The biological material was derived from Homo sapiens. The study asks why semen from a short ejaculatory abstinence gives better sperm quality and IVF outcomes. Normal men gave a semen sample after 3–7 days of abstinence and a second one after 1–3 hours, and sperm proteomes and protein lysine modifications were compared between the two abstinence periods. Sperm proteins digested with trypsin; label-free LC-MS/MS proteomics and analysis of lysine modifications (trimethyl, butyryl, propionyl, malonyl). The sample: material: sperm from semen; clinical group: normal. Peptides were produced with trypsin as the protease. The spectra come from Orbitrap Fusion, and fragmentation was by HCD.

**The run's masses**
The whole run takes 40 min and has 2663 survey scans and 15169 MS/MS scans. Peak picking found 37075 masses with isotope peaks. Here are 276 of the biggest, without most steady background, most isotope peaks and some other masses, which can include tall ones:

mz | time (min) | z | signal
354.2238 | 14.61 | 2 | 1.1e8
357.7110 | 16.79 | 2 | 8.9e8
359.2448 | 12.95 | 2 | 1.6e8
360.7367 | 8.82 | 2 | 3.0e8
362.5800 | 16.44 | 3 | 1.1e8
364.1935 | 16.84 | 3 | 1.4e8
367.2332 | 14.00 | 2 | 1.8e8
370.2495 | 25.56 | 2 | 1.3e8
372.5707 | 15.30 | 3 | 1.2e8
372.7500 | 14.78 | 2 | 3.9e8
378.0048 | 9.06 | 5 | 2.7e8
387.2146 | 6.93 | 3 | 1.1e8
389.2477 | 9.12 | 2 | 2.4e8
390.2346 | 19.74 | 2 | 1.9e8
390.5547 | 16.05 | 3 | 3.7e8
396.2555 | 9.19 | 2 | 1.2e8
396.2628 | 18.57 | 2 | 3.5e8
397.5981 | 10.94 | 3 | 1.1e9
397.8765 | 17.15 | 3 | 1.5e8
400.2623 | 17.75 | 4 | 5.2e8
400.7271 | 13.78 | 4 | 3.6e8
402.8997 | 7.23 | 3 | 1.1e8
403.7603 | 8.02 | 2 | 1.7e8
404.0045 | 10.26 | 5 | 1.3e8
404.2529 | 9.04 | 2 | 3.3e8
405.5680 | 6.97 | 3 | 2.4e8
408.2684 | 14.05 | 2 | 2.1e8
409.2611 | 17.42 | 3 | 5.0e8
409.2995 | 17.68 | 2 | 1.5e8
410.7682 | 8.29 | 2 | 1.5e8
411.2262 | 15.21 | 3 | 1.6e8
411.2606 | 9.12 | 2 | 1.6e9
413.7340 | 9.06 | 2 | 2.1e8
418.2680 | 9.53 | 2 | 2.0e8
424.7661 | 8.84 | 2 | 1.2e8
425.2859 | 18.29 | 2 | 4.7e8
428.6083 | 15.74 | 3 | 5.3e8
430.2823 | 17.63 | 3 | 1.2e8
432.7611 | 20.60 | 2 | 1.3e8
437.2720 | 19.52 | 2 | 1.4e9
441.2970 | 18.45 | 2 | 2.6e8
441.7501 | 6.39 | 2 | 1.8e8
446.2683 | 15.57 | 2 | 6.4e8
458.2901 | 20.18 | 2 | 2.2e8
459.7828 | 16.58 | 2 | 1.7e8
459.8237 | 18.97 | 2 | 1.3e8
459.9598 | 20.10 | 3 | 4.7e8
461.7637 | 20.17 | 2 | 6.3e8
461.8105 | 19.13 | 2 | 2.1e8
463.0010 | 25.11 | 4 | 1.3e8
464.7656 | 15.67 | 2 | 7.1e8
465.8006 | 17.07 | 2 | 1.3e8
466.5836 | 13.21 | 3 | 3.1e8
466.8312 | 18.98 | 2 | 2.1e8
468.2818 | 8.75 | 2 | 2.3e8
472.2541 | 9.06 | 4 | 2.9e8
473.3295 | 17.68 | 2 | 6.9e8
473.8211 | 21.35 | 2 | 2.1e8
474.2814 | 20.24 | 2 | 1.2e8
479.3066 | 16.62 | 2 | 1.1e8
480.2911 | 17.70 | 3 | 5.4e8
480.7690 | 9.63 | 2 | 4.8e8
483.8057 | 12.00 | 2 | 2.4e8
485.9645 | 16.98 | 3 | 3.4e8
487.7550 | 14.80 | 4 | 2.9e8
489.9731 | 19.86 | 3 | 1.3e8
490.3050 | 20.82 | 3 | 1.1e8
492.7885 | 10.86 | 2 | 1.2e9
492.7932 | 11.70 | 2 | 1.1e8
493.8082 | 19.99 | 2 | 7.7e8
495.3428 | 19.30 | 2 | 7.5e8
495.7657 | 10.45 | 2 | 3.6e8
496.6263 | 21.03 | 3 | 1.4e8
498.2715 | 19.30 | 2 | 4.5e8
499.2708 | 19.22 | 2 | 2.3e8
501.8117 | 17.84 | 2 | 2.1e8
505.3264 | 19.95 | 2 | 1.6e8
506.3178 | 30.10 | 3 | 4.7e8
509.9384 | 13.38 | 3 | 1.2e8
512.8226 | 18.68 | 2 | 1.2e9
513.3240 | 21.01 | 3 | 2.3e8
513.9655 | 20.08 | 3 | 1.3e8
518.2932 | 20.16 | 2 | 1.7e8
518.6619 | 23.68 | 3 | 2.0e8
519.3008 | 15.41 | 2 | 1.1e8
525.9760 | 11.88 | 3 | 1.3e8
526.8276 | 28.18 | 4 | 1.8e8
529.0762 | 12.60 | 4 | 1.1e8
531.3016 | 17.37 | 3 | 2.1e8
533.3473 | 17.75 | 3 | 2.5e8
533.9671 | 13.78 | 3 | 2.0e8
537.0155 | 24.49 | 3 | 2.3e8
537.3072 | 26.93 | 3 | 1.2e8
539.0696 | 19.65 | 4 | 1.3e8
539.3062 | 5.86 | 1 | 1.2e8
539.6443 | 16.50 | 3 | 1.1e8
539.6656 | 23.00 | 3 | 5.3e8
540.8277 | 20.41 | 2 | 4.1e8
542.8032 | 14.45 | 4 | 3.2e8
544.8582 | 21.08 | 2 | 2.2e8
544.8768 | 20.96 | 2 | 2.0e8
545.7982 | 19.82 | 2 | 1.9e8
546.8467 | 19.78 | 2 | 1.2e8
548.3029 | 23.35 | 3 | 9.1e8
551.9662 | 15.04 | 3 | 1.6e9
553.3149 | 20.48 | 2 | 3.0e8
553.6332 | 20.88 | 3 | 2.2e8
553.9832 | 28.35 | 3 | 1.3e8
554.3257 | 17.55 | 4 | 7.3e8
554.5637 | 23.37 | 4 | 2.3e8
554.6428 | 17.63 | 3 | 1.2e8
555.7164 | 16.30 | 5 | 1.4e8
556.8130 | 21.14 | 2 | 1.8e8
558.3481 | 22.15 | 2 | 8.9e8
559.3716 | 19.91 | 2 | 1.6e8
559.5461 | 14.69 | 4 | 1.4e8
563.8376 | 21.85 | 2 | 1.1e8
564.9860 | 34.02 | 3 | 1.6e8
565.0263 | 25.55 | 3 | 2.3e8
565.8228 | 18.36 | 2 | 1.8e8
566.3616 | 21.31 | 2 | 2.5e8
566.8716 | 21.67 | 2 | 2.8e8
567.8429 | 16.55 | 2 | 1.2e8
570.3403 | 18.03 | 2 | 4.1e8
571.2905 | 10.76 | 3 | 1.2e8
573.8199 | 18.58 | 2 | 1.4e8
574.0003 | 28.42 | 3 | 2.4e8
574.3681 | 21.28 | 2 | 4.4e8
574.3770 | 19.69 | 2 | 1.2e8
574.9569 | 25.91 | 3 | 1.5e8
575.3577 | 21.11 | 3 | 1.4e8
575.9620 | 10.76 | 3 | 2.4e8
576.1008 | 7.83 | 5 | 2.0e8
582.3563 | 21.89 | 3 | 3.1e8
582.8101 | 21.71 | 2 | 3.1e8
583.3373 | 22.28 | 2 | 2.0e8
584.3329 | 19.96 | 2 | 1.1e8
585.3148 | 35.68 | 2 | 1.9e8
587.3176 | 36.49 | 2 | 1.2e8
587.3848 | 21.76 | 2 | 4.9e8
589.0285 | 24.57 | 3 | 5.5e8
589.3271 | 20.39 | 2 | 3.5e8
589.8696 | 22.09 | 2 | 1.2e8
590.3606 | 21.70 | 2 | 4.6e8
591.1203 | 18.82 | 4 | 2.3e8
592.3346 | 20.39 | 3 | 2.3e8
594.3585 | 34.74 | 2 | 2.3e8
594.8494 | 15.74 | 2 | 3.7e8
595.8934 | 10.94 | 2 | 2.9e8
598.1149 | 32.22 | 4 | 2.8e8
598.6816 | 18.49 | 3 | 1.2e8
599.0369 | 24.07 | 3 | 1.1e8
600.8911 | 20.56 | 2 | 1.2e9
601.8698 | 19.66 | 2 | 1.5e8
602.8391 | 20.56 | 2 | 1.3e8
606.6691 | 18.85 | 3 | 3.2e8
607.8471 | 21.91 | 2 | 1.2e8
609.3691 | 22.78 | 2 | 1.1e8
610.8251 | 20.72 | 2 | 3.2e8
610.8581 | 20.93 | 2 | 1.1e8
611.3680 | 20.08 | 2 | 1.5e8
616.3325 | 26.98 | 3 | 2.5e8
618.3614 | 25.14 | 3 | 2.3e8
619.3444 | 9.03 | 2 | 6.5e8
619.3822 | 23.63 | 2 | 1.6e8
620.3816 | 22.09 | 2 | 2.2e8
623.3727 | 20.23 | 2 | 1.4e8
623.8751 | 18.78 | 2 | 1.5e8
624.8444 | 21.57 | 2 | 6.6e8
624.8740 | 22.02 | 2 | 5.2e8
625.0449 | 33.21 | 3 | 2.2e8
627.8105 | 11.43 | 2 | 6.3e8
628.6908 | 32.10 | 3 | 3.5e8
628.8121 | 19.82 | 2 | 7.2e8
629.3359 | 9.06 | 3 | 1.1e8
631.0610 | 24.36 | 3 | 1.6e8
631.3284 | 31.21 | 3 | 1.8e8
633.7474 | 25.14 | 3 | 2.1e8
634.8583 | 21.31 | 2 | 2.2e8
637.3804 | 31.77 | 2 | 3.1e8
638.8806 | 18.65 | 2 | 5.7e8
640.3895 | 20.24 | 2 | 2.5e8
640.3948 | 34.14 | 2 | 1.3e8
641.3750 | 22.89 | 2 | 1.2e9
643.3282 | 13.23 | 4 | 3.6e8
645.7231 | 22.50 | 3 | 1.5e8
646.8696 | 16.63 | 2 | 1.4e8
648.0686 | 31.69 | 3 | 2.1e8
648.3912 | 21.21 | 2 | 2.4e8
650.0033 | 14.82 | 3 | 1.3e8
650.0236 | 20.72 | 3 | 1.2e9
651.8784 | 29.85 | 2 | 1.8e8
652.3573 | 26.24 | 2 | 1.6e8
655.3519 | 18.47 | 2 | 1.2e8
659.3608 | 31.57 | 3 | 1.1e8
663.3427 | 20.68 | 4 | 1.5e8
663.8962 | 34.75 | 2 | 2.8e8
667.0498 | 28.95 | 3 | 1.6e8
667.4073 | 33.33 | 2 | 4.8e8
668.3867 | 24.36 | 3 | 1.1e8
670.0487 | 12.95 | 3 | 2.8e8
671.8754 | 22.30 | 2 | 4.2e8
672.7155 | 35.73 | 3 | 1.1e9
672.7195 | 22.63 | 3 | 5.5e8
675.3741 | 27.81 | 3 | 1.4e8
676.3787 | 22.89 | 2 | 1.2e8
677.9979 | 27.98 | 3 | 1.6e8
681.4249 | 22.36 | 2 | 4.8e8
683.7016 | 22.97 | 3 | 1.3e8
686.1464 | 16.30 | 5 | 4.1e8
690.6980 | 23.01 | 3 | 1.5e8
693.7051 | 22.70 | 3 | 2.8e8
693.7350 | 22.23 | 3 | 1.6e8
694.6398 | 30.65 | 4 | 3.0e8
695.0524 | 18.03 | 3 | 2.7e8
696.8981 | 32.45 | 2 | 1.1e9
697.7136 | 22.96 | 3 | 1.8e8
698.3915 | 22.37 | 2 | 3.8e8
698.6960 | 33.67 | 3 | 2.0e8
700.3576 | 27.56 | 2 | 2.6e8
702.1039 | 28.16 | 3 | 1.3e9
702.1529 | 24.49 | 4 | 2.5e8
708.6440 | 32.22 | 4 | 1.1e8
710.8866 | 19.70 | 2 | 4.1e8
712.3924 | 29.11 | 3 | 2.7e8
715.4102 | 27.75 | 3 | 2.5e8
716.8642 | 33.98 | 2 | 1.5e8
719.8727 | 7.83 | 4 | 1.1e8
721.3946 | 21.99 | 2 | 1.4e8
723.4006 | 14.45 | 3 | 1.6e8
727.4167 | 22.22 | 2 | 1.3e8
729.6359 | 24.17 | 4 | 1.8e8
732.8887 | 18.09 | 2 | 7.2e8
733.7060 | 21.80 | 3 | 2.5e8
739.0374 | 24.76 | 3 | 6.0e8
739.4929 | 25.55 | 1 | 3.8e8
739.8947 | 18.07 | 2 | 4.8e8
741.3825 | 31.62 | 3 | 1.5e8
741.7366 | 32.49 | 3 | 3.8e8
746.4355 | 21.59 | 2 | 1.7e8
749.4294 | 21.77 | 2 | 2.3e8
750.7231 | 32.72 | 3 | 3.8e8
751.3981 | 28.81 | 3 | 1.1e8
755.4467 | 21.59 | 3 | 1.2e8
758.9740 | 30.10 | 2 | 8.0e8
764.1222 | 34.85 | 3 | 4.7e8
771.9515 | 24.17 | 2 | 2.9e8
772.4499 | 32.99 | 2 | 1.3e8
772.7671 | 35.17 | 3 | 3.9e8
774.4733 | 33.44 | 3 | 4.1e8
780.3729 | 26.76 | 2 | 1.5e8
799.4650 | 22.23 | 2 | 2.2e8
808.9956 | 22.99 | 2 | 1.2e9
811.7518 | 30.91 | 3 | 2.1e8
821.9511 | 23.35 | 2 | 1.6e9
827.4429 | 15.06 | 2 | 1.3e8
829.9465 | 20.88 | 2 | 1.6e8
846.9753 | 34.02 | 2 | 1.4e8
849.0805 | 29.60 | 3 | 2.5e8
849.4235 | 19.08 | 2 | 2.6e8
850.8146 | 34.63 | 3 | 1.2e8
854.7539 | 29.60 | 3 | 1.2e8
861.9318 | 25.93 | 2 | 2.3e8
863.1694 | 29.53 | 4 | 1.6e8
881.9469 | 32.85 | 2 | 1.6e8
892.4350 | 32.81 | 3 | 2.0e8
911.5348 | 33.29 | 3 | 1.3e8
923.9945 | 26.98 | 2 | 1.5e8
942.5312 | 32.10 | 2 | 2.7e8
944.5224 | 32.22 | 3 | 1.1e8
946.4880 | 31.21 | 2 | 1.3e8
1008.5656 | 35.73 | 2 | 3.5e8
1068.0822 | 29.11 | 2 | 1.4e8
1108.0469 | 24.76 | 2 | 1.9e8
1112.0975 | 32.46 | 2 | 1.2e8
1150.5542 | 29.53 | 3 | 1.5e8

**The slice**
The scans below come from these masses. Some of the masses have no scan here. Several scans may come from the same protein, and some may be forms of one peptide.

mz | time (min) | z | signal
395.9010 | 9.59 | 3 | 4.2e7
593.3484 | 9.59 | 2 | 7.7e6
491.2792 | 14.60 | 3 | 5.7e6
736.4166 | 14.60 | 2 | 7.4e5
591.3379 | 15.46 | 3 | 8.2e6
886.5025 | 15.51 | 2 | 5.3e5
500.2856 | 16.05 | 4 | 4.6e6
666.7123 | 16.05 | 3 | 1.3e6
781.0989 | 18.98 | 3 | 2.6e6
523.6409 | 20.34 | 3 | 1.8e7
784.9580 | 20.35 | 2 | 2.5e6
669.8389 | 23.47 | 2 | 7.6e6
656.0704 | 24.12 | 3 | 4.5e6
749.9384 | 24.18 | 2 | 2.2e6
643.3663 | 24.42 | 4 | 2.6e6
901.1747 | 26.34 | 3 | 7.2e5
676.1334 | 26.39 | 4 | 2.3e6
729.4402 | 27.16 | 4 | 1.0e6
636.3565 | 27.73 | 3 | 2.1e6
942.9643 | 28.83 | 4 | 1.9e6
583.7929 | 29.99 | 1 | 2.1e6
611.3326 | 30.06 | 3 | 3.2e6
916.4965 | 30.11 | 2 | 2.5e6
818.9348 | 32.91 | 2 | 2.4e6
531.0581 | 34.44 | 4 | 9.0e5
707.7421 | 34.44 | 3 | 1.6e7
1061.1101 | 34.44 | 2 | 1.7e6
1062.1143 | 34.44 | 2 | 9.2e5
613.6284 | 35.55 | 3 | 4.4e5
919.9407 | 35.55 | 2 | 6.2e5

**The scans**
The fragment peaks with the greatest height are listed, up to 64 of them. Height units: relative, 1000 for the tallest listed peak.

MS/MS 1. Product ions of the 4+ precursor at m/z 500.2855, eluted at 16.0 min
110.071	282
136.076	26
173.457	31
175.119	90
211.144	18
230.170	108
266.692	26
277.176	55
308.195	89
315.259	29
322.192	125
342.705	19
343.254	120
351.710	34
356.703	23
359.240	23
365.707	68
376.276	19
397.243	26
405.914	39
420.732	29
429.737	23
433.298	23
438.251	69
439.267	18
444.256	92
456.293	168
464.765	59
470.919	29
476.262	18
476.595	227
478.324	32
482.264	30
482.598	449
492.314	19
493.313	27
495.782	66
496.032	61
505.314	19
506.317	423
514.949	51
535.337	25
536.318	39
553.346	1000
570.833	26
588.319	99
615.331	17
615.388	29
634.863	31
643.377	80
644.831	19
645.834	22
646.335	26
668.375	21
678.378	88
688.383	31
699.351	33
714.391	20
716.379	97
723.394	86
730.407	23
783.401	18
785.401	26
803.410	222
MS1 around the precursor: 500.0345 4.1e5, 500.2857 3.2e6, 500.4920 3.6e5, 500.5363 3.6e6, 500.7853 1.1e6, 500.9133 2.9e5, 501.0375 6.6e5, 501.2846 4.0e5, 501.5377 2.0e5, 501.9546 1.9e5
Candidate: (tmt)-LYHSQK(tmt)DDPPLAR
Estimated confidence: almost certain, 99%
Alternative assignments: none found
Identified fragments: 110.071 Imm-H | 136.076 Imm-Y | 175.119 y1 | 211.144 internal-PL | 230.170 cleaved tag | 277.176 y5 2+ | 308.195 internal-PPL | 315.259 a1 | 322.192 b3 2+ | 343.254 b1 | 356.703 b4-H2O 2+ | 359.240 y3 | 365.707 b4 2+ | 405.914 b6 3+ | 420.732 b5-H2O 2+ | 429.737 b5 2+ | 439.267 y4-NH3 | 444.256 b7 3+ | 456.293 y4 | 478.324 a2 | 482.598 b8 3+ | 495.782 precursor-H2O 4+ | 496.032 precursor-NH3 4+ | 506.317 b2 | 514.949 b9 3+ | 536.318 y5-NH3 | 553.346 y5 | 570.833 y8 2+ | 588.319 internal-K(tmt)DD | 615.388 a3 | 634.863 y9 2+ | 643.377 b3 | 668.375 y6 | 678.378 y10 2+ | 688.383 internal-SQK(tmt)D | 714.391 b8-H2O 2+ | 716.379 internal-QK(tmt)DD | 723.394 b8 2+ | 730.407 b4 | 783.401 y7

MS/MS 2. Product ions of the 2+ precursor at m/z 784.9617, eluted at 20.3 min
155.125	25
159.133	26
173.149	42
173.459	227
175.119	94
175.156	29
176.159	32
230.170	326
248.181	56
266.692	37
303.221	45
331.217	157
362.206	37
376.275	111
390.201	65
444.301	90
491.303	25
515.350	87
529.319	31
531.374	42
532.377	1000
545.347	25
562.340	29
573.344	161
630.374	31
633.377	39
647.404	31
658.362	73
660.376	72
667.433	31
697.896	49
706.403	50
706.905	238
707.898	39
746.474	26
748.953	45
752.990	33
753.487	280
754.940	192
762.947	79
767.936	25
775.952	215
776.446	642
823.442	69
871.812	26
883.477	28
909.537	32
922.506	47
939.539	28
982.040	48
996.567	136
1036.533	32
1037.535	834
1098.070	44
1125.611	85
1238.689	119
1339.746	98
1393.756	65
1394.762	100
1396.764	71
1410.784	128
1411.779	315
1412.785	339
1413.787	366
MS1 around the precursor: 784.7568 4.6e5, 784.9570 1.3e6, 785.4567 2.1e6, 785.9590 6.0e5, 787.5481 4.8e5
Candidate: (tmt)-TIESYVDK(tmt)R
Estimated confidence: highly likely, 90%
Alternative assignments: none found
Identified fragments: 175.119 y1 | 230.170 cleaved tag | 303.221 a1 | 331.217 b1 | 444.301 b2 | 515.350 y2-NH3 | 532.377 y2 | 545.347 a3 | 573.344 b3 | 630.374 y3-NH3 | 647.404 y3 | 660.376 b4 | 697.896 b8 2+ | 746.474 y4 | 775.952 precursor-H2O 2+ | 776.446 precursor-NH3 2+ | 823.442 b5 | 909.537 y5 | 922.506 b6 | 996.567 y6 | 1037.535 b7 | 1125.611 y7 | 1238.689 y8

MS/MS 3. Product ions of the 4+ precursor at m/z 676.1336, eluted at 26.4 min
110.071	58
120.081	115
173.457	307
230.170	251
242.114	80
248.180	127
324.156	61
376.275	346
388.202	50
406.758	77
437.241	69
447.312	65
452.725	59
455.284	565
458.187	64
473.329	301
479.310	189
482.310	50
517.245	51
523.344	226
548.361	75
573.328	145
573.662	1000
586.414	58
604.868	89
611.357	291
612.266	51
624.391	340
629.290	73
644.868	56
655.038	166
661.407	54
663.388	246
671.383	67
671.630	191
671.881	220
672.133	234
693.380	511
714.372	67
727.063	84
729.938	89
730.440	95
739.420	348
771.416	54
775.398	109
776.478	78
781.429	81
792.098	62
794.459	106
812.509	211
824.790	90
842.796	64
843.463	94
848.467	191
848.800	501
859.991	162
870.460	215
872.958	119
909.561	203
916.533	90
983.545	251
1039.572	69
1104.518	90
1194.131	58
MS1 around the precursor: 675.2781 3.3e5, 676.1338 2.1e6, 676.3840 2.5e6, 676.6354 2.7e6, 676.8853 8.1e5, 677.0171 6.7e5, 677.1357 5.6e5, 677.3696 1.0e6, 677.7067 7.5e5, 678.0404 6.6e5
Candidate: (tmt)-VK(tmt)VGDK(tmt)EC(cam)DIMDTFK(tmt)
Estimated confidence: almost certain, 99%
Alternative assignments: none found
Identified fragments: 120.081 Imm-F | 230.170 cleaved tag | 376.275 y1 | 479.310 b5 2+ | 523.344 y2 | 573.662 b9 3+ | 611.357 b10 3+ | 624.391 y3 | 655.038 b11 3+ | 671.630 precursor-H2O 4+ | 671.881 precursor-NH3 4+ | 672.133 precursor-NH3 4+ isotope | 693.380 b12 3+ | 727.063 b13 3+ | 739.420 y4 | 859.991 b9 2+ | 870.460 y5 | 872.958 y10 2+ | 916.533 b10 2+ | 983.545 y6 | 1039.572 b12 2+

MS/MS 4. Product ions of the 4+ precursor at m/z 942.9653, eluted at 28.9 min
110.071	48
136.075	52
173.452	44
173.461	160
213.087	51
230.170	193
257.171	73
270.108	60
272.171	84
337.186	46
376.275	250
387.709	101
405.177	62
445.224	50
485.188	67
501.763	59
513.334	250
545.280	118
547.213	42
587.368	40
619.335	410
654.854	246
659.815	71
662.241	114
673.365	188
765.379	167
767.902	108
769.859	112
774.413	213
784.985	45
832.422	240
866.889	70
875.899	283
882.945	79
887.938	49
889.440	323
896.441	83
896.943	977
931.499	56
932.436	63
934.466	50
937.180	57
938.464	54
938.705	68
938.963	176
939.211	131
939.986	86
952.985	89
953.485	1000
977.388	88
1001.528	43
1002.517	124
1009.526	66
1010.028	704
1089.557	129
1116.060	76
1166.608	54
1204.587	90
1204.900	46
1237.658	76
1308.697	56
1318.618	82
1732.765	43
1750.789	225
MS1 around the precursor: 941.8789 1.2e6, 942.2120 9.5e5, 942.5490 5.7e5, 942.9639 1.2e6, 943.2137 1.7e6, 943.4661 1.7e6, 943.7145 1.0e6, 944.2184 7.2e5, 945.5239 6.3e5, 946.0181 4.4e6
Candidate: (tmt)-SWFDK(tmt)DAPEEEIIPDGYNDSLDTC(cam)HK(tmt)
Estimated confidence: almost certain, 99%
Alternative assignments: none found
Identified fragments: 110.071 Imm-H | 136.075 Imm-Y | 213.087 internal-PD | 230.170 cleaved tag | 257.171 y2 2+ | 270.108 internal-PDG | 337.186 y3 2+ | 376.275 y1 | 387.709 y4 2+ | 445.224 y5 2+ | 485.188 internal-PEEE | 501.763 y6 2+ | 513.334 y2 | 545.280 y7 2+ | 547.213 internal-PDGYN | 619.335 b6 2+ | 654.854 b7 2+ | 659.815 y9 2+ | 662.241 internal-PDGYND | 673.365 y3 | 765.379 b4 | 767.902 b9 2+ | 769.859 y11 2+ | 774.413 y4 | 832.422 b10 2+ | 866.889 y13-H2O 2+ | 875.899 y13 2+ | 887.938 b11-H2O 2+ | 889.440 y5 | 896.943 b11 2+ | 932.436 y14 2+ | 938.464 precursor-H2O 4+ | 938.705 precursor-NH3 4+ | 938.963 precursor-NH3 4+ isotope | 939.211 precursor-NH3 4+ 2nd isotope | 953.485 b12 2+ | 1002.517 y6 | 1010.028 b13 2+ | 1089.557 y7 | 1116.060 b15 2+ | 1204.587 y8 | 1237.658 b6 | 1308.697 b7 | 1318.618 y9 | 1732.765 y13-H2O | 1750.789 y13

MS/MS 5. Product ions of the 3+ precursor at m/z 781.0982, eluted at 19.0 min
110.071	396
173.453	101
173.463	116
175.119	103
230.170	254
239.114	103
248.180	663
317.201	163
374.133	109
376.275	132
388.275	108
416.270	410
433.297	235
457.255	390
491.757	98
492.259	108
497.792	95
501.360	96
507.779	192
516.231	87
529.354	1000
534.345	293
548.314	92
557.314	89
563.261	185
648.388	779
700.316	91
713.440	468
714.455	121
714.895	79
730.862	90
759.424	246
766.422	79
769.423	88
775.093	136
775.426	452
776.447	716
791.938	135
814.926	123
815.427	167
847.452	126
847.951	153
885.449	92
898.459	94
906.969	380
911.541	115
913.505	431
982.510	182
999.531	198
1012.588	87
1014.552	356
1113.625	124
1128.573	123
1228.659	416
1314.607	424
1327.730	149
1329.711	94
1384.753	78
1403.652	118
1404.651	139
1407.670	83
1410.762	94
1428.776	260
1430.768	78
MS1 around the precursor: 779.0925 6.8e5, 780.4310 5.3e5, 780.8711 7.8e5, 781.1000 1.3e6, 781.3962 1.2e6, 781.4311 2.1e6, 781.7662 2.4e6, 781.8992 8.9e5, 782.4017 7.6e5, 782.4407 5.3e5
Candidate: (tmt)-SVIPSPTTTDVTHQNTGK(tmt)
Estimated confidence: almost certain, 99%
Alternative assignments: none found
Identified fragments: 110.071 Imm-H | 230.170 cleaved tag | 239.114 internal-TH | 317.201 b1 | 376.275 y1 | 388.275 a2 | 416.270 b2 | 433.297 y2 | 457.255 y6 2+ | 501.360 a3 | 507.779 y7 2+ | 516.231 internal-PTTTD | 529.354 b3 | 534.345 y3 | 548.314 y8-H2O 2+ | 557.314 y8 2+ | 648.388 y4 | 713.440 b5 | 759.424 y5-NH3 | 775.093 precursor-H2O 3+ | 775.426 precursor-NH3 3+ | 776.447 y5 | 814.926 y13 2+ | 815.427 y13 2+ isotope | 847.452 b14 2+ | 847.951 b14 2+ isotope | 898.459 y15-NH3 2+ | 906.969 y15 2+ | 911.541 b7 | 913.505 y6 | 1012.588 b8 | 1014.552 y7 | 1113.625 b9 | 1228.659 b10 | 1327.730 b11 | 1410.762 b12-H2O | 1428.776 b12

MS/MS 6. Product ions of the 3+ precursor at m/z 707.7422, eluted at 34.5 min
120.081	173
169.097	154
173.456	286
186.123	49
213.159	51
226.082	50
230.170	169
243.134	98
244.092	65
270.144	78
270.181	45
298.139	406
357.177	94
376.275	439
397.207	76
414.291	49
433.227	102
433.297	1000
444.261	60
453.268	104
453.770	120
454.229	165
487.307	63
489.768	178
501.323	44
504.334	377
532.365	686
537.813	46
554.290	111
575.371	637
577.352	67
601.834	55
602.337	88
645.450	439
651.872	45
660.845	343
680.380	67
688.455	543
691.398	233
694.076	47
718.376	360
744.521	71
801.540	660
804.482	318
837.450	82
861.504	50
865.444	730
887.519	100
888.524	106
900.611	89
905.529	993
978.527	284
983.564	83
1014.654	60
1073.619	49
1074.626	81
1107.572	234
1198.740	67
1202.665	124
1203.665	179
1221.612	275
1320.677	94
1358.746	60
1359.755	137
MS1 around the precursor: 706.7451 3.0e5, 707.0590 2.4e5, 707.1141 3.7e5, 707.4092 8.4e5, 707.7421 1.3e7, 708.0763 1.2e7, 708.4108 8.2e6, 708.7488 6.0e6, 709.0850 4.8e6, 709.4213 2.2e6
Candidate: (tmt)-LASC(cam)GFLENVILAQK(tmt)
Estimated confidence: almost certain, 99%
Alternative assignments: none found
Identified fragments: 120.081 Imm-F | 230.170 cleaved tag | 357.177 internal-LEN | 376.275 y1 | 414.291 b2 | 487.307 y2-NH3 | 501.323 b3 | 504.334 y2 | 575.371 y3 | 688.455 y4 | 718.376 b5 | 801.540 y5 | 837.450 a6 | 865.444 b6 | 900.611 y6 | 978.527 b7 | 1014.654 y7 | 1107.572 b8 | 1221.612 b9 | 1320.677 b10

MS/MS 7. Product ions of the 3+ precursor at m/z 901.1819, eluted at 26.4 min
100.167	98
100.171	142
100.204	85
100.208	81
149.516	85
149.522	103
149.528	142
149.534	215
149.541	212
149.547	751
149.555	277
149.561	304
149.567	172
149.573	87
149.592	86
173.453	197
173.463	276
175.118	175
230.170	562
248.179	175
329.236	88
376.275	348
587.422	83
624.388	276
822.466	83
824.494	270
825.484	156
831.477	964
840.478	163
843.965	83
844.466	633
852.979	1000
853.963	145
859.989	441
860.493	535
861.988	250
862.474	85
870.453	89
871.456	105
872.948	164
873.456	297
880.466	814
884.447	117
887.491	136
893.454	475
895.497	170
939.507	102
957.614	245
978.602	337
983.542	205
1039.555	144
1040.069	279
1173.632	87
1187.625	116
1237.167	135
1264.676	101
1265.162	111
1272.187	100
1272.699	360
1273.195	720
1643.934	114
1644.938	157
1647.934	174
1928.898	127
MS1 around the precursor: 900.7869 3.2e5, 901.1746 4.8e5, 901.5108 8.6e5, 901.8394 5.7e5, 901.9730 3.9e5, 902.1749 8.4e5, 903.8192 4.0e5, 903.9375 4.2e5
Same neutral mass as scan 3, at another charge and at about the same time. The peaks in common include that scan's b9 2+, b12 2+, y1, y3, y5, y6 and y10 2+.
Candidate: (tmt)-VK(tmt)VGDK(tmt)EC(cam)DIMDTFK(tmt)
Estimated confidence: highly likely, 90%
Alternative assignments: none found
Identified fragments: 230.170 cleaved tag | 329.236 b1 | 376.275 y1 | 624.388 y3 | 859.989 b9 2+ | 860.493 b9 2+ isotope | 870.453 y5 | 872.948 y10 2+ | 873.456 y10 2+ isotope | 895.497 precursor-NH3 3+ | 957.614 b5 | 983.542 y6 | 1039.555 b12 2+

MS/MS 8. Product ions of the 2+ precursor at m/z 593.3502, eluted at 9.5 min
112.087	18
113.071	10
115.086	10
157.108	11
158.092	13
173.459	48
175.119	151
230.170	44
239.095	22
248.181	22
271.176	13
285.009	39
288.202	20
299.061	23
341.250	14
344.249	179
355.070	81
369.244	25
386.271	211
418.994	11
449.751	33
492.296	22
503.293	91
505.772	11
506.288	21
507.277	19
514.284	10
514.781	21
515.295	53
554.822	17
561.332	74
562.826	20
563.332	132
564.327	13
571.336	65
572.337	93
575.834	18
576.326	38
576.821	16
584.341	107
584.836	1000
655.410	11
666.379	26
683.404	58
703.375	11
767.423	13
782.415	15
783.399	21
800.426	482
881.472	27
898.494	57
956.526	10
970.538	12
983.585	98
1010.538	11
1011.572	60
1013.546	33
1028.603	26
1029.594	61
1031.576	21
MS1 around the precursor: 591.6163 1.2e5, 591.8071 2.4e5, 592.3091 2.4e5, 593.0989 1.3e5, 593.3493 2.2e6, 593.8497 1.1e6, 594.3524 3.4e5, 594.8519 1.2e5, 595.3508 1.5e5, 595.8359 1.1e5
Candidate: (tmt)-RPAETNLR
Estimated confidence: almost certain, 98%
Alternative assignments: none found
Identified fragments: 112.087 Imm-R-NH3 | 157.108 y1-H2O | 158.092 y1-NH3 | 175.119 y1 | 230.170 cleaved tag | 271.176 y2-NH3 | 288.202 y2 | 386.271 b1 | 449.751 b6 2+ | 503.293 y4 | 506.288 b7 2+ | 584.341 precursor-H2O 2+ | 584.836 precursor-NH3 2+ | 655.410 a4 | 666.379 b4-NH3 | 683.404 b4 | 703.375 y6 | 767.423 b5-NH3 | 782.415 y7-H2O | 783.399 y7-NH3 | 800.426 y7 | 881.472 b6-NH3 | 898.494 b6 | 983.585 a7 | 1011.572 b7

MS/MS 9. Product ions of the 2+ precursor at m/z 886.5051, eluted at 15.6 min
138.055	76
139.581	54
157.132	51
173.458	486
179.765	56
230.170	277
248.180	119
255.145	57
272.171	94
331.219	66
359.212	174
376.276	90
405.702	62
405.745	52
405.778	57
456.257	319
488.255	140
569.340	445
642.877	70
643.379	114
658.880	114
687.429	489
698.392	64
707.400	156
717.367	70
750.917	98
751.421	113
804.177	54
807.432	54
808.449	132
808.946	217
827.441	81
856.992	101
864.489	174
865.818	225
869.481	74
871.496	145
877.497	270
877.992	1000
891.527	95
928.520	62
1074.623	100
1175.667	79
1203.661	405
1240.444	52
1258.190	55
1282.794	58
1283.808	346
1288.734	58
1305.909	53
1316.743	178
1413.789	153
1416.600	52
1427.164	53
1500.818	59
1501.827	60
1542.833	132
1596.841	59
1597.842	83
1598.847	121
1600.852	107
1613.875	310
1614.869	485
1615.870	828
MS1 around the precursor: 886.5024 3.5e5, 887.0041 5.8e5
Candidate: (tmt)-EETQK(tmt)ELPSPR
Estimated confidence: almost certain, 99%
Alternative assignments: none found
Identified fragments: 230.170 cleaved tag | 255.145 y2-NH3 | 272.171 y2 | 331.219 a1 | 359.212 b1 | 456.257 y4 | 488.255 b2 | 569.340 y5 | 642.877 y9 2+ | 658.880 b7 2+ | 698.392 y6 | 707.400 b8 2+ | 717.367 b4 | 750.917 b9 2+ | 751.421 b9 2+ isotope | 877.497 precursor-H2O 2+ | 877.992 precursor-NH3 2+ | 1074.623 b5 | 1175.667 a6 | 1203.661 b6 | 1316.743 b7 | 1413.789 b8 | 1500.818 b9 | 1501.827 b9 isotope

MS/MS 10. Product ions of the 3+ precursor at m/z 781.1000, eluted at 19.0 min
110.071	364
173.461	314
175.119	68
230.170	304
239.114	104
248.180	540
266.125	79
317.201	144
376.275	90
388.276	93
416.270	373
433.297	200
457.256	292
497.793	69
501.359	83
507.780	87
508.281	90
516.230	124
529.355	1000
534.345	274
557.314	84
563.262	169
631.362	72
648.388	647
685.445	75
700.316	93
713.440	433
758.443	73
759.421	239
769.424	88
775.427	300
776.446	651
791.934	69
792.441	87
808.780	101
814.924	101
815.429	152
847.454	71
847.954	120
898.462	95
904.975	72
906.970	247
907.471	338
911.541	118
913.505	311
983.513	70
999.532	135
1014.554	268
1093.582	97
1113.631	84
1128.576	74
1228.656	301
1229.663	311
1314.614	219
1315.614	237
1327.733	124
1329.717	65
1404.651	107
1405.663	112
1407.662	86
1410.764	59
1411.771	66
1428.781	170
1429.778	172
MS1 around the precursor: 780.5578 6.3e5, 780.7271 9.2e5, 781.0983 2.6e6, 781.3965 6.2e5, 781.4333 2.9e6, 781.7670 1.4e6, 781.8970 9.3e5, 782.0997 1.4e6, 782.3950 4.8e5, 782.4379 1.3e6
Same precursor as scan 5 and at about the same time. Shared peaks include that scan's y5, y6, y6 2+, y7, y7 2+, y8 2+, y13 2+ and y15 2+.
Candidate: (tmt)-SVIPSPTTTDVTHQNTGK(tmt)
Estimated confidence: almost certain, 99%
Alternative assignments: none found
Identified fragments: 110.071 Imm-H | 230.170 cleaved tag | 239.114 internal-TH | 266.125 internal-HQ | 317.201 b1 | 376.275 y1 | 388.276 a2 | 416.270 b2 | 433.297 y2 | 457.256 y6 2+ | 501.359 a3 | 507.780 y7 2+ | 508.281 y7 2+ isotope | 516.230 internal-PTTTD | 529.355 b3 | 534.345 y3 | 557.314 y8 2+ | 631.362 y4-NH3 | 648.388 y4 | 685.445 a5 | 713.440 b5 | 758.443 y5-H2O | 759.421 y5-NH3 | 775.427 precursor-NH3 3+ | 776.446 y5 | 814.924 y13 2+ | 815.429 y13 2+ isotope | 847.454 b14 2+ | 847.954 b14 2+ isotope | 898.462 y15-NH3 2+ | 906.970 y15 2+ | 907.471 y15 2+ isotope | 911.541 b7 | 913.505 y6 | 983.513 b17 2+ | 1014.554 y7 | 1113.631 b9 | 1228.656 b10 | 1229.663 b10 isotope | 1327.733 b11 | 1410.764 b12-H2O | 1411.771 b12-H2O isotope | 1428.781 b12 | 1429.778 b12 isotope

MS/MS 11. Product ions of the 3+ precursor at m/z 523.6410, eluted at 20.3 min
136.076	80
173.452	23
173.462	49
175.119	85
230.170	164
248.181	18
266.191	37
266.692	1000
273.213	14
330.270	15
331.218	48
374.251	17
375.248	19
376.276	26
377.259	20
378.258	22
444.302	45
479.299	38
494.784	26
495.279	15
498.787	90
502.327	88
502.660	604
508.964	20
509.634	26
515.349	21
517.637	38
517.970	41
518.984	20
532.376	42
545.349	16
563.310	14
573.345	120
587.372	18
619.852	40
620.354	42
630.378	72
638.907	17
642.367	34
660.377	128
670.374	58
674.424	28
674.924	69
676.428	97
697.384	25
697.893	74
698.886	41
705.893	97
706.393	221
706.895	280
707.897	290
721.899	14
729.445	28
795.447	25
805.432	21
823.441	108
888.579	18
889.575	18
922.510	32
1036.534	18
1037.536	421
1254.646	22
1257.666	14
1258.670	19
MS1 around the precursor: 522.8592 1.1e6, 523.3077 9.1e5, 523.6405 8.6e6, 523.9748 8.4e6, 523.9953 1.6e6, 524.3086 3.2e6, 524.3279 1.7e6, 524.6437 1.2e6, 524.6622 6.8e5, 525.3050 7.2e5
The same neutral mass as scan 2, at another charge and at about the same time. Recurring here: scan 2's b2, b3, b4, b5, b6, b7, y1 and y2.
Candidate: (tmt)-TIESYVDK(tmt)R
Estimated confidence: almost certain, 99%
Alternative assignments: none found
Identified fragments: 136.076 Imm-Y | 175.119 y1 | 230.170 cleaved tag | 266.692 y2 2+ | 331.218 b1 | 444.302 b2 | 498.787 y6 2+ | 515.349 y2-NH3 | 517.637 precursor-H2O 3+ | 517.970 precursor-NH3 3+ | 532.376 y2 | 545.349 a3 | 563.310 y7 2+ | 573.345 b3 | 619.852 y8 2+ | 620.354 y8 2+ isotope | 630.378 y3-NH3 | 642.367 b4-H2O | 660.377 b4 | 729.445 y4-NH3 | 795.447 a5 | 805.432 b5-H2O | 823.441 b5 | 922.510 b6 | 1037.536 b7

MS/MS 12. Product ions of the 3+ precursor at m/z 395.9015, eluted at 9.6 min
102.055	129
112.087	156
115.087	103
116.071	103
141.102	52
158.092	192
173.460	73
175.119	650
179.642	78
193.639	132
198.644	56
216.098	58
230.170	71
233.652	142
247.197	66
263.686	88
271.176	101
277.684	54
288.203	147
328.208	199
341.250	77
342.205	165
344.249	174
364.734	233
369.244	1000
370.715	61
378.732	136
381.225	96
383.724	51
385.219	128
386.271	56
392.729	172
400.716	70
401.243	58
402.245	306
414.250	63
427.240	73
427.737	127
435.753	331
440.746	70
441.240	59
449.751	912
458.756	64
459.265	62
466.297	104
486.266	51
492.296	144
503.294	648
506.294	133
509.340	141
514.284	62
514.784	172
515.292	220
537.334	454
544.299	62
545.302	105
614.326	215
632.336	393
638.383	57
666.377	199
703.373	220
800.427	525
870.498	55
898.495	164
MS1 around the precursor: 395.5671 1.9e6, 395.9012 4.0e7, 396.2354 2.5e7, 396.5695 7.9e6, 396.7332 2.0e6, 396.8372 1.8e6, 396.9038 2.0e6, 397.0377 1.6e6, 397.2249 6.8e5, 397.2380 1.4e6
The same neutral mass as scan 8, in a different charge state and at about the same time. Shared peaks include that scan's b6, b6 2+, b7 2+, y1, y2, y4, y6 and y7.
Candidate: (tmt)-RPAETNLR
Estimated confidence: almost certain, 99%
Alternative assignments: none found
Identified fragments: 102.055 Imm-E | 112.087 Imm-R-NH3 | 158.092 y1-NH3 | 175.119 y1 | 193.639 b1 2+ | 216.098 internal-TN | 230.170 cleaved tag | 233.652 b2-NH3 2+ | 271.176 y2-NH3 | 277.684 b3 2+ | 288.203 y2 | 342.205 b4 2+ | 383.724 b5-H2O 2+ | 385.219 y3-NH3 | 386.271 b1 | 392.729 b5 2+ | 400.716 y7 2+ | 402.245 y3 | 440.746 b6-H2O 2+ | 441.240 b6-NH3 2+ | 449.751 b6 2+ | 466.297 b2-NH3 | 486.266 y4-NH3 | 503.294 y4 | 506.294 b7 2+ | 537.334 b3-NH3 | 614.326 y5-H2O | 632.336 y5 | 666.377 b4-NH3 | 703.373 y6 | 800.427 y7 | 870.498 a6 | 898.495 b6

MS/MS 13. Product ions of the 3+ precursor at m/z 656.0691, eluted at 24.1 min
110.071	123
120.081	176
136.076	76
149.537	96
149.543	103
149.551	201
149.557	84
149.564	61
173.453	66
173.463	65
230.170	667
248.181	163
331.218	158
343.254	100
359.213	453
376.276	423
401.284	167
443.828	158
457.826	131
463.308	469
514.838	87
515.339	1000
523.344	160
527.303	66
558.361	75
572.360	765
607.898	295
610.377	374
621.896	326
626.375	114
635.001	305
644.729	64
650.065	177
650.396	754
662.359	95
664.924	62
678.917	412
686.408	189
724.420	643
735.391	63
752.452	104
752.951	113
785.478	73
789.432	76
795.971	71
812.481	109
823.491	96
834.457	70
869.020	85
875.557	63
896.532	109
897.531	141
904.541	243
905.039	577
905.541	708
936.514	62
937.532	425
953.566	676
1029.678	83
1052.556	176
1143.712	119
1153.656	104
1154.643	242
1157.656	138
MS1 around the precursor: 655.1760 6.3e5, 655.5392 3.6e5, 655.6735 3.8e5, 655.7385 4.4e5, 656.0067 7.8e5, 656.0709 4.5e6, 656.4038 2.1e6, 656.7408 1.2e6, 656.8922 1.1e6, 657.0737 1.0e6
Candidate: (tmt)-LK(tmt)TIDNVNFSK(tmt)
Estimated confidence: almost certain, 99%
Alternative assignments: none found
Identified fragments: 120.081 Imm-F | 230.170 cleaved tag | 343.254 b1 | 376.276 y1 | 401.284 b3 2+ | 457.826 b4 2+ | 463.308 y2 | 515.339 b5 2+ | 572.360 b6 2+ | 610.377 y3 | 621.896 b7 2+ | 650.065 precursor-H2O 3+ | 650.396 precursor-NH3 3+ | 678.917 b8 2+ | 724.420 y4 | 752.452 b9 2+ | 752.951 b9 2+ isotope | 795.971 b10 2+ | 812.481 y10 2+ | 823.491 y5 | 937.532 y6 | 1029.678 b5 | 1052.556 y7 | 1143.712 b6

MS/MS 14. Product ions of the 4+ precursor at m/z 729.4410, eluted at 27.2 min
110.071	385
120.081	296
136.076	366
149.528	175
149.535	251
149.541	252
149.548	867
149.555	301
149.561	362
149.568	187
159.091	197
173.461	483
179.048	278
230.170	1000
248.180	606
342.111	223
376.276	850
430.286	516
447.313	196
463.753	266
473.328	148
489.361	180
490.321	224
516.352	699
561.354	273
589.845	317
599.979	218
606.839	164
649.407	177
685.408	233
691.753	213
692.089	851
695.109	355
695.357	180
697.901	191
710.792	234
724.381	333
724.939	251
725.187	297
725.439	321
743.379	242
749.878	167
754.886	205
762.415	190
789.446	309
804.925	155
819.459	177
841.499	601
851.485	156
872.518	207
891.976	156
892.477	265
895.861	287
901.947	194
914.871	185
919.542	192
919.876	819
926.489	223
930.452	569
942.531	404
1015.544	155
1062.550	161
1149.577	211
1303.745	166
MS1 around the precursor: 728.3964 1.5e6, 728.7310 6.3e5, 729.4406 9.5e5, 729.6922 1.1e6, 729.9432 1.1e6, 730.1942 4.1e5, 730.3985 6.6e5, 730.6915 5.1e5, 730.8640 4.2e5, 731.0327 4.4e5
Candidate: (tmt)-AQALLDEK(tmt)QAELDK(tmt)VQAK(tmt)
Estimated confidence: less likely, 30%
Alternative assignments: none found
Identified fragments: 230.170 cleaved tag | 376.276 y1 | 430.286 y2-NH3 | 447.313 y2 | 516.352 y5 2+ | 692.089 y12 3+ | 724.939 precursor-H2O 4+ | 725.187 precursor-NH3 4+ | 725.439 precursor-NH3 4+ isotope | 841.499 b6 | 942.531 b13 2+

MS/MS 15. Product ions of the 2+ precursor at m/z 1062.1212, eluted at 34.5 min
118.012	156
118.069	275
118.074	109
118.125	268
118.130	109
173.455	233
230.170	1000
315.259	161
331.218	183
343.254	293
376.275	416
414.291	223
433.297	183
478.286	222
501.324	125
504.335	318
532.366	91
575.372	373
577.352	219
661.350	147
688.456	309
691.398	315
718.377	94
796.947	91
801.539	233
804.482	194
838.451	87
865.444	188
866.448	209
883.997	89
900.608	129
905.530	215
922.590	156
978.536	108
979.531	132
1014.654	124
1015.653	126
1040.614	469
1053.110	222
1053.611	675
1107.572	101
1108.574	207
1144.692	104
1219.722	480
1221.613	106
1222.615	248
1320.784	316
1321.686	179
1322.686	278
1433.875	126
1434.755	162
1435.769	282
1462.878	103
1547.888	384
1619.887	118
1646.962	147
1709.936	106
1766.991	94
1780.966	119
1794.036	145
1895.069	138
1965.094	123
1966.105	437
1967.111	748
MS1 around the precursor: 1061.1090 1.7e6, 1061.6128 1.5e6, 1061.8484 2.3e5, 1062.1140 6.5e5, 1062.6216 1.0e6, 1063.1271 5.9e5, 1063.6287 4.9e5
Candidate: (tmt)-LASC(cam)GFLEN(deam)VILAQK(tmt) at M+1
Estimated confidence: more likely than not, 65%
Alternative assignments: (tmt)-LASC(cam)GFLENVILAQK(tmt) at M+2 (less likely, 25%)
The 1 Da shift has two readings: isotope or deamidation.
Identified fragments (first sequence): 230.170 cleaved tag | 315.259 a1 | 343.254 b1 | 376.275 y1 | 414.291 b2 | 501.324 b3 | 504.335 y2 | 575.372 y3 | 661.350 b4 | 688.456 y4 | 718.377 b5 | 801.539 y5 | 865.444 b6 | 866.448 b6 isotope | 900.608 y6 | 978.536 b7 | 979.531 b7 isotope | 1107.572 b8 | 1108.574 b8 isotope | 1144.692 y8 | 1434.755 b11 | 1435.769 b11 isotope

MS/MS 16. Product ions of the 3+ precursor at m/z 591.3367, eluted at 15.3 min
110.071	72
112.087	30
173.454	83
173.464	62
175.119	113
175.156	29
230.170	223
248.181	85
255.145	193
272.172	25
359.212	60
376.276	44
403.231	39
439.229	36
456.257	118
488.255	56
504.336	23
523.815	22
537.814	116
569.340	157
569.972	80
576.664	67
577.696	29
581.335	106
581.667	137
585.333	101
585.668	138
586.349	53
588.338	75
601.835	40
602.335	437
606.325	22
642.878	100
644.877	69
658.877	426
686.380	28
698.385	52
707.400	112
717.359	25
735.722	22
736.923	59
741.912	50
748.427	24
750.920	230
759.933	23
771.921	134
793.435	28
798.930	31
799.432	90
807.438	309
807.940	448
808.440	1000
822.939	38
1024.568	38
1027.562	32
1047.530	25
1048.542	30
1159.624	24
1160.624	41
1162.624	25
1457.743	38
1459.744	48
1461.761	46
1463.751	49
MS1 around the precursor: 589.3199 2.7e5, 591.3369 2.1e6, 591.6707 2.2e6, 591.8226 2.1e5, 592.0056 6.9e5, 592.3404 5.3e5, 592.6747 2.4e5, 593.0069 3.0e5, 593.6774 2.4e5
Same neutral mass as scan 9, at another charge and at about the same time. Recurring here: scan 9's b7 2+, b8 2+, b9 2+, y2, y4, y5, y6 and y9 2+.
Candidate: (tmt)-EETQK(tmt)ELPSPR
Estimated confidence: almost certain, 99%
Alternative assignments: none found
Identified fragments: 112.087 Imm-R-NH3 | 175.119 y1 | 230.170 cleaved tag | 255.145 y2-NH3 | 272.172 y2 | 359.212 b1 | 439.229 y4-NH3 | 456.257 y4 | 488.255 b2 | 537.814 b5 2+ | 569.340 y5 | 585.333 precursor-H2O 3+ | 585.668 precursor-H2O 3+ isotope | 602.335 b6 2+ | 642.878 y9 2+ | 658.877 b7 2+ | 698.385 y6 | 707.400 b8 2+ | 717.359 b4 | 741.912 b9-H2O 2+ | 750.920 b9 2+

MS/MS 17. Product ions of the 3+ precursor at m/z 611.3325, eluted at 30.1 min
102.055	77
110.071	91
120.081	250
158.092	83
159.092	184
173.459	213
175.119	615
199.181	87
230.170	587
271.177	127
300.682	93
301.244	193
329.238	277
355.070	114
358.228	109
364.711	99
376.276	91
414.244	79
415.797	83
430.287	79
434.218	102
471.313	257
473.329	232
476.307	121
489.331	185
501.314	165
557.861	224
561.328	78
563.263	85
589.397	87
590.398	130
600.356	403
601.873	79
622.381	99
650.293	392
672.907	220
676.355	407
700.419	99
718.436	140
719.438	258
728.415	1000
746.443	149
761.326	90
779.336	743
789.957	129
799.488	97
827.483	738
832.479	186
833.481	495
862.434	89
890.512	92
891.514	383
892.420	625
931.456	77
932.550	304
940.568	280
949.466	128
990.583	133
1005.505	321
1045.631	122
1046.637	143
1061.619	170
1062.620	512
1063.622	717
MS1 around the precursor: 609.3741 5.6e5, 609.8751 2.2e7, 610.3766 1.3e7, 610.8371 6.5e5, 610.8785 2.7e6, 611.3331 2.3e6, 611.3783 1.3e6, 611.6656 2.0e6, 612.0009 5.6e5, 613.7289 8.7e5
Candidate: (tmt)-QIEQVLIESEQMR
Estimated confidence: almost certain, 99%
Alternative assignments: none found
Identified fragments: 102.055 Imm-E | 158.092 y1-NH3 | 175.119 y1 | 230.170 cleaved tag | 358.228 b1 | 434.218 y3 | 471.313 b2 | 563.263 y4 | 600.356 b3 | 650.293 y5 | 700.419 a4 | 728.415 b4 | 761.326 y6-H2O | 779.336 y6 | 799.488 a5 | 827.483 b5 | 892.420 y7 | 940.568 b6 | 1005.505 y8
Another precursor seems to contribute: (tmt)-VFLENVIR [z=2] - 476.307 b2 | 501.314 y4 | 718.436 b4 | 832.479 b5 | 890.512 y7

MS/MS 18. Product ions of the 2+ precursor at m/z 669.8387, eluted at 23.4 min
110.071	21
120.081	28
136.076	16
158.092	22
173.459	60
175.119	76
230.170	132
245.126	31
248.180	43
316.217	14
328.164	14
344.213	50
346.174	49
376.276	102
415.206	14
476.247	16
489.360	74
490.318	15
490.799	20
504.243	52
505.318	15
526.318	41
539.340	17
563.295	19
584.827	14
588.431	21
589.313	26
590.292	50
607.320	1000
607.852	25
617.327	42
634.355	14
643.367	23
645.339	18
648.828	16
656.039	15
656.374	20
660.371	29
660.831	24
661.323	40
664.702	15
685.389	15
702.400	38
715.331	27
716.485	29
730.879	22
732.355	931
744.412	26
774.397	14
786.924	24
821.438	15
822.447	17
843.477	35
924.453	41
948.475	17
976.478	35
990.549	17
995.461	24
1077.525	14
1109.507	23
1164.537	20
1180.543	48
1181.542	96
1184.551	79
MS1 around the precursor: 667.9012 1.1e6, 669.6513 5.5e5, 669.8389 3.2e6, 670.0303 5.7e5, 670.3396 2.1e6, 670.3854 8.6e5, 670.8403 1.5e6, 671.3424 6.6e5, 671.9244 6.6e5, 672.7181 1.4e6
Candidate: (tmt)-NC(cam)LDPFTSR
Estimated confidence: almost certain, 99%
Alternative assignments: none found
Identified fragments: 120.081 Imm-F | 158.092 y1-NH3 | 175.119 y1 | 230.170 cleaved tag | 245.126 y2-NH3 | 316.217 a1 | 344.213 b1 | 346.174 y3-NH3 | 476.247 a2 | 504.243 b2 | 589.313 y5-H2O | 590.292 y5-NH3 | 607.320 y5 | 617.327 b3 | 660.831 precursor-H2O 2+ | 661.323 precursor-NH3 2+ | 715.331 b4-NH3 | 732.355 b4 | 948.475 a6 | 976.478 b6 | 995.461 y8 | 1077.525 b7

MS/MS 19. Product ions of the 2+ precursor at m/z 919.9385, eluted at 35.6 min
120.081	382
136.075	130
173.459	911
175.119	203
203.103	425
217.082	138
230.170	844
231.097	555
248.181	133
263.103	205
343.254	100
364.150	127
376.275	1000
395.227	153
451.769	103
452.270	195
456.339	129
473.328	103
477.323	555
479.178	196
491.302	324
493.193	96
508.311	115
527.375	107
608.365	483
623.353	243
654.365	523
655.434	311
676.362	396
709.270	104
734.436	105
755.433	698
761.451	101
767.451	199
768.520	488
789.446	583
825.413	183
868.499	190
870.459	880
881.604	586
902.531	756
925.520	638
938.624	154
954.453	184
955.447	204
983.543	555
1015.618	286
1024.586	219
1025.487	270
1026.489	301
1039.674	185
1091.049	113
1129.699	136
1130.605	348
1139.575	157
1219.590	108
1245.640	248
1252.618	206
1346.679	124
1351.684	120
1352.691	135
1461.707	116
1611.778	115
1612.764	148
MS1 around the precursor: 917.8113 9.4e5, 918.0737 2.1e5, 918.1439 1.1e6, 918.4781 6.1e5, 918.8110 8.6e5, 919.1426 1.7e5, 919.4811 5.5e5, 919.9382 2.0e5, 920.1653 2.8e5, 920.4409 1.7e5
Candidate: TEFDTDFLDFMTK(tmt)
Estimated confidence: almost certain, 99%
Alternative assignments: none found
Identified fragments: 120.081 Imm-F | 203.103 a2 | 230.170 cleaved tag | 231.097 b2 | 364.150 internal-FDT | 376.275 y1 | 477.323 y2 | 479.178 internal-FDTD | 493.193 b4 | 608.365 y3 | 709.270 b6 | 755.433 y4 | 870.459 y5 | 983.543 y6 | 1130.605 y7 | 1245.640 y8 | 1346.679 y9 | 1461.707 y10

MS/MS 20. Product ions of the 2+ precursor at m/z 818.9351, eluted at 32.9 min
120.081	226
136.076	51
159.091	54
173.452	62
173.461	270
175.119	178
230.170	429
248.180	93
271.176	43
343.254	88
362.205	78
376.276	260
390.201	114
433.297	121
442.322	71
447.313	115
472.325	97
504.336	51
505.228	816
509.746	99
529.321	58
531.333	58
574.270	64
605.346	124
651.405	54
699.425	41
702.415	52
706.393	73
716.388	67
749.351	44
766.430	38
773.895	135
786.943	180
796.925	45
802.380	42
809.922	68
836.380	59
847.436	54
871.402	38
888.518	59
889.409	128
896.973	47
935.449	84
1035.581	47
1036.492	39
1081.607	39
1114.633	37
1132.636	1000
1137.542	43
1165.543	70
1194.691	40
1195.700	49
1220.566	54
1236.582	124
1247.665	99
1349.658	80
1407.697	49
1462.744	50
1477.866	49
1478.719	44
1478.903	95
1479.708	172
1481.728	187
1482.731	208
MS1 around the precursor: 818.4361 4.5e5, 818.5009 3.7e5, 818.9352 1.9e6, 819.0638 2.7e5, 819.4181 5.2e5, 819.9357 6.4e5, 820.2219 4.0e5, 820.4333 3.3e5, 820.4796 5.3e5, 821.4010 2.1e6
Candidate: (tmt)-C(cam)DPFSVTEALIR
Estimated confidence: almost certain, 99%
Alternative assignments: none found
Identified fragments: 120.081 Imm-F | 175.119 y1 | 230.170 cleaved tag | 271.176 y2-NH3 | 362.205 a1 | 390.201 b1 | 472.325 y4 | 505.228 b2 | 702.415 y6 | 749.351 b4 | 809.922 precursor-H2O 2+ | 836.380 b5 | 888.518 y8 | 935.449 b6 | 1035.581 y9 | 1036.492 b7 | 1114.633 y10-H2O | 1132.636 y10 | 1137.542 a8 | 1165.543 b8 | 1236.582 b9 | 1247.665 y11 | 1349.658 b10 | 1462.744 b11

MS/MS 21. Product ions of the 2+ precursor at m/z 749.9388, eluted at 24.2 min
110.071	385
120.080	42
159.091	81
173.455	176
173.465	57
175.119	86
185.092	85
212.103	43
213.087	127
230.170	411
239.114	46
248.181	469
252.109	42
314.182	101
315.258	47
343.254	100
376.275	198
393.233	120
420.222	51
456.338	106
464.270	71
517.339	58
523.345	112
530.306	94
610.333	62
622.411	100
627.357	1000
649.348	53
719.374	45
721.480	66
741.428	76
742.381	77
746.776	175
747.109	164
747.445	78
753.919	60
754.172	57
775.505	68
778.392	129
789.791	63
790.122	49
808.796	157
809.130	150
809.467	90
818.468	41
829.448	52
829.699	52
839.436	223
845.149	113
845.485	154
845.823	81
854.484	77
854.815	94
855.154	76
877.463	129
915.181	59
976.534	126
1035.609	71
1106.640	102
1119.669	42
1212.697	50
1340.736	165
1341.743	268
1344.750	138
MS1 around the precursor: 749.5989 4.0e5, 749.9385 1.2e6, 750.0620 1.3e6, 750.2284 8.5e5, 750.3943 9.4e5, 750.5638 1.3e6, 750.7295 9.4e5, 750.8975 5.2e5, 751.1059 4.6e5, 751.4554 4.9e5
Candidate: (tmt)-YAGQEVVFK(tmt)
Estimated confidence: almost certain, 99%
Alternative assignments: none found
Identified fragments: 120.080 Imm-F | 230.170 cleaved tag | 376.275 y1 | 393.233 b1 | 464.270 b2 | 523.345 y2 | 622.411 y3 | 649.348 b4 | 721.480 y4 | 741.428 precursor-NH3 2+ | 778.392 b5 | 877.463 b6 | 976.534 b7 | 1035.609 y7 | 1106.640 y8

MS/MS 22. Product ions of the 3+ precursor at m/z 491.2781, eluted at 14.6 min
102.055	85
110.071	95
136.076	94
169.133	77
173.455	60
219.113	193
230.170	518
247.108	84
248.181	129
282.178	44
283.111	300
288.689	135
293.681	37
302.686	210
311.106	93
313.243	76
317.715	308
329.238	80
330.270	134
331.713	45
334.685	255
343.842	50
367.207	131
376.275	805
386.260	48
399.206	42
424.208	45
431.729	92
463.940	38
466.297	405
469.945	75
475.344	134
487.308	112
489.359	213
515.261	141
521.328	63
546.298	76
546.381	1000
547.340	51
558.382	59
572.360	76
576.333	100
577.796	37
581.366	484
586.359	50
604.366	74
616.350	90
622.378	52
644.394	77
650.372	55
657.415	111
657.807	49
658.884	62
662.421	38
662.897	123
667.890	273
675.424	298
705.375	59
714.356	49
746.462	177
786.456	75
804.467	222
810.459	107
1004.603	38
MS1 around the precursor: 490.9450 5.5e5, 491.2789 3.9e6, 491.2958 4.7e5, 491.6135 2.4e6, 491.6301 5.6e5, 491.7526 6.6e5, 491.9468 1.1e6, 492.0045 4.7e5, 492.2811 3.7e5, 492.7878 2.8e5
Candidate: (tmt)-HVDSEGEIK(tmt)
Estimated confidence: highly likely, 95%
Alternative assignments: none found
Identified fragments: 102.055 Imm-E | 110.071 Imm-H | 230.170 cleaved tag | 334.685 b4 2+ | 376.275 y1 | 399.206 b5 2+ | 466.297 b2 | 489.359 y2 | 657.415 y4-H2O | 675.424 y4 | 786.456 y5-H2O | 804.467 y5

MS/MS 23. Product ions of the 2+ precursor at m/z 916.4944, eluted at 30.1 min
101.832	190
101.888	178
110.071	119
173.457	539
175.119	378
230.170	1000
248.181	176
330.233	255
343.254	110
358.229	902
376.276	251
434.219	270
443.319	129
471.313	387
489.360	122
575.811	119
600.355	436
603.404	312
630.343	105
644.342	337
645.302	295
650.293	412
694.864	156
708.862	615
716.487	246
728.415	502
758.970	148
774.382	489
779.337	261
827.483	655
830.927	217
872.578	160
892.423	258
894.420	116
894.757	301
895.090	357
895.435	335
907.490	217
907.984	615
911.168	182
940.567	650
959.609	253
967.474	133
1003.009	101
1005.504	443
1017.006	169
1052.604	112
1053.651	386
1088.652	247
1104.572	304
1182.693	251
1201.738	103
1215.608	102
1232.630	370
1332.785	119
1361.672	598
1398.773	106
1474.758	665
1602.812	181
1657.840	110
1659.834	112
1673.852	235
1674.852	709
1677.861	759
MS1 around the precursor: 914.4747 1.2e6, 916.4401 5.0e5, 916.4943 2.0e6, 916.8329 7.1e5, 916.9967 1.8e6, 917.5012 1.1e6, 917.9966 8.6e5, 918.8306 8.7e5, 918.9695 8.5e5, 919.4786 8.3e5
The same neutral mass as scan 17, in a different charge state and at about the same time. Recurring here: scan 17's b5, b6, y1, y3, y5, y6, y7 and y8.
Candidate: (tmt)-QIEQVLIESEQMR
Estimated confidence: almost certain, 99%
Alternative assignments: none found
Identified fragments: 175.119 y1 | 230.170 cleaved tag | 330.233 a1 | 358.229 b1 | 434.219 y3 | 443.319 a2 | 471.313 b2 | 600.355 b3 | 650.293 y5 | 728.415 b4 | 779.337 y6 | 827.483 b5 | 892.423 y7 | 907.490 precursor-H2O 2+ | 907.984 precursor-NH3 2+ | 940.567 b6 | 1005.504 y8 | 1053.651 b7 | 1104.572 y9 | 1182.693 b8 | 1215.608 y10-NH3 | 1232.630 y10 | 1361.672 y11 | 1398.773 b10 | 1474.758 y12

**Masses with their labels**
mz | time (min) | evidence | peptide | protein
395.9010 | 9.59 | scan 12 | (tmt)-RPAETNLR | GLUL
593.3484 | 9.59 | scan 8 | (tmt)-RPAETNLR | GLUL
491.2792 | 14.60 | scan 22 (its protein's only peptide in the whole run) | (tmt)-HVDSEGEIK(tmt) | HLCS (rests on one peptide)
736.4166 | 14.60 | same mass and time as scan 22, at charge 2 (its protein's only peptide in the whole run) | (tmt)-HVDSEGEIK(tmt) | HLCS (rests on one peptide)
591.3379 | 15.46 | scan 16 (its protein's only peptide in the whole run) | (tmt)-EETQK(tmt)ELPSPR | REG3G (rests on one peptide)
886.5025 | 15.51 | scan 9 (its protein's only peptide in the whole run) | (tmt)-EETQK(tmt)ELPSPR | REG3G (rests on one peptide)
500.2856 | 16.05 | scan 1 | (tmt)-LYHSQK(tmt)DDPPLAR | DNAH8
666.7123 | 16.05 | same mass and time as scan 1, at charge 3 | (tmt)-LYHSQK(tmt)DDPPLAR | DNAH8
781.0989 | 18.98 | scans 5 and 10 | (tmt)-SVIPSPTTTDVTHQNTGK(tmt) | DNAH8
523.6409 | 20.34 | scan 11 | (tmt)-TIESYVDK(tmt)R | DNAH8 (or a close relative)
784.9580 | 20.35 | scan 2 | (tmt)-TIESYVDK(tmt)R | DNAH8 (or a close relative)
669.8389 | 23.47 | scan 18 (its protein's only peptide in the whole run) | (tmt)-NC(cam)LDPFTSR | RIC8A (rests on one peptide)
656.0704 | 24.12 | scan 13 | (tmt)-LK(tmt)TIDNVNFSK(tmt) | DNAH8
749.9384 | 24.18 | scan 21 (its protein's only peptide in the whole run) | (tmt)-YAGQEVVFK(tmt) | KIF13A (rests on one peptide)
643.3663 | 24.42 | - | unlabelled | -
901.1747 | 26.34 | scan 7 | (tmt)-VK(tmt)VGDK(tmt)EC(cam)DIMDTFK(tmt) | DNAH8
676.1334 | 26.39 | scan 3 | (tmt)-VK(tmt)VGDK(tmt)EC(cam)DIMDTFK(tmt) | DNAH8
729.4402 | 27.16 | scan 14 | (tmt)-AQALLDEK(tmt)QAELDK(tmt)VQAK(tmt) (only a guess) | DNAH8, if the peptide is right
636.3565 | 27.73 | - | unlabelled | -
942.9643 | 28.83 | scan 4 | (tmt)-SWFDK(tmt)DAPEEEIIPDGYNDSLDTC(cam)HK(tmt) | DNAH8
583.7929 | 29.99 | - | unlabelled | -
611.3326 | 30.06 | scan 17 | (tmt)-QIEQVLIESEQMR | DNAH8
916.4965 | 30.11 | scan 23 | (tmt)-QIEQVLIESEQMR | DNAH8
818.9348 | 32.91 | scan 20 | (tmt)-C(cam)DPFSVTEALIR | GLUL
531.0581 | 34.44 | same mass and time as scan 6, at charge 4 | (tmt)-LASC(cam)GFLENVILAQK(tmt) | DNAH8
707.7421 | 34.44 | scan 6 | (tmt)-LASC(cam)GFLENVILAQK(tmt) | DNAH8
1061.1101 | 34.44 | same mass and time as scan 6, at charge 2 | (tmt)-LASC(cam)GFLENVILAQK(tmt) | DNAH8
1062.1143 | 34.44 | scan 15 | (tmt)-LASC(cam)GFLEN(deam)VILAQK(tmt) at M+1 (uncertain) | DNAH8
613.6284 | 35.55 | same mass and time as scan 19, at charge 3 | TEFDTDFLDFMTK(tmt) | DNAH8
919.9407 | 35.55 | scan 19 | TEFDTDFLDFMTK(tmt) | DNAH8

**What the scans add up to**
- Scans 1, 2, 3, 4, 5, 6, 7, 10, 11, 13, 15, 17, 19 and 23: 9 peptides of Dynein axonemal heavy chain 8 (DNAH8, Q96JB1). These scans cover residues 112-122, 152-164, 420-432, 497-509, 934-951, 1985-1999, 2497-2505, 3542-3556 and 3836-3861 of its 4490 residues. 1 of the peptides could also come from a close relative. Scan 14 may belong here too.
- Scans 8, 12 and 20: 2 peptides of Glutamine synthetase (GLUL, P15104). These scans cover residues 107-114 and 346-357 of its 373 residues.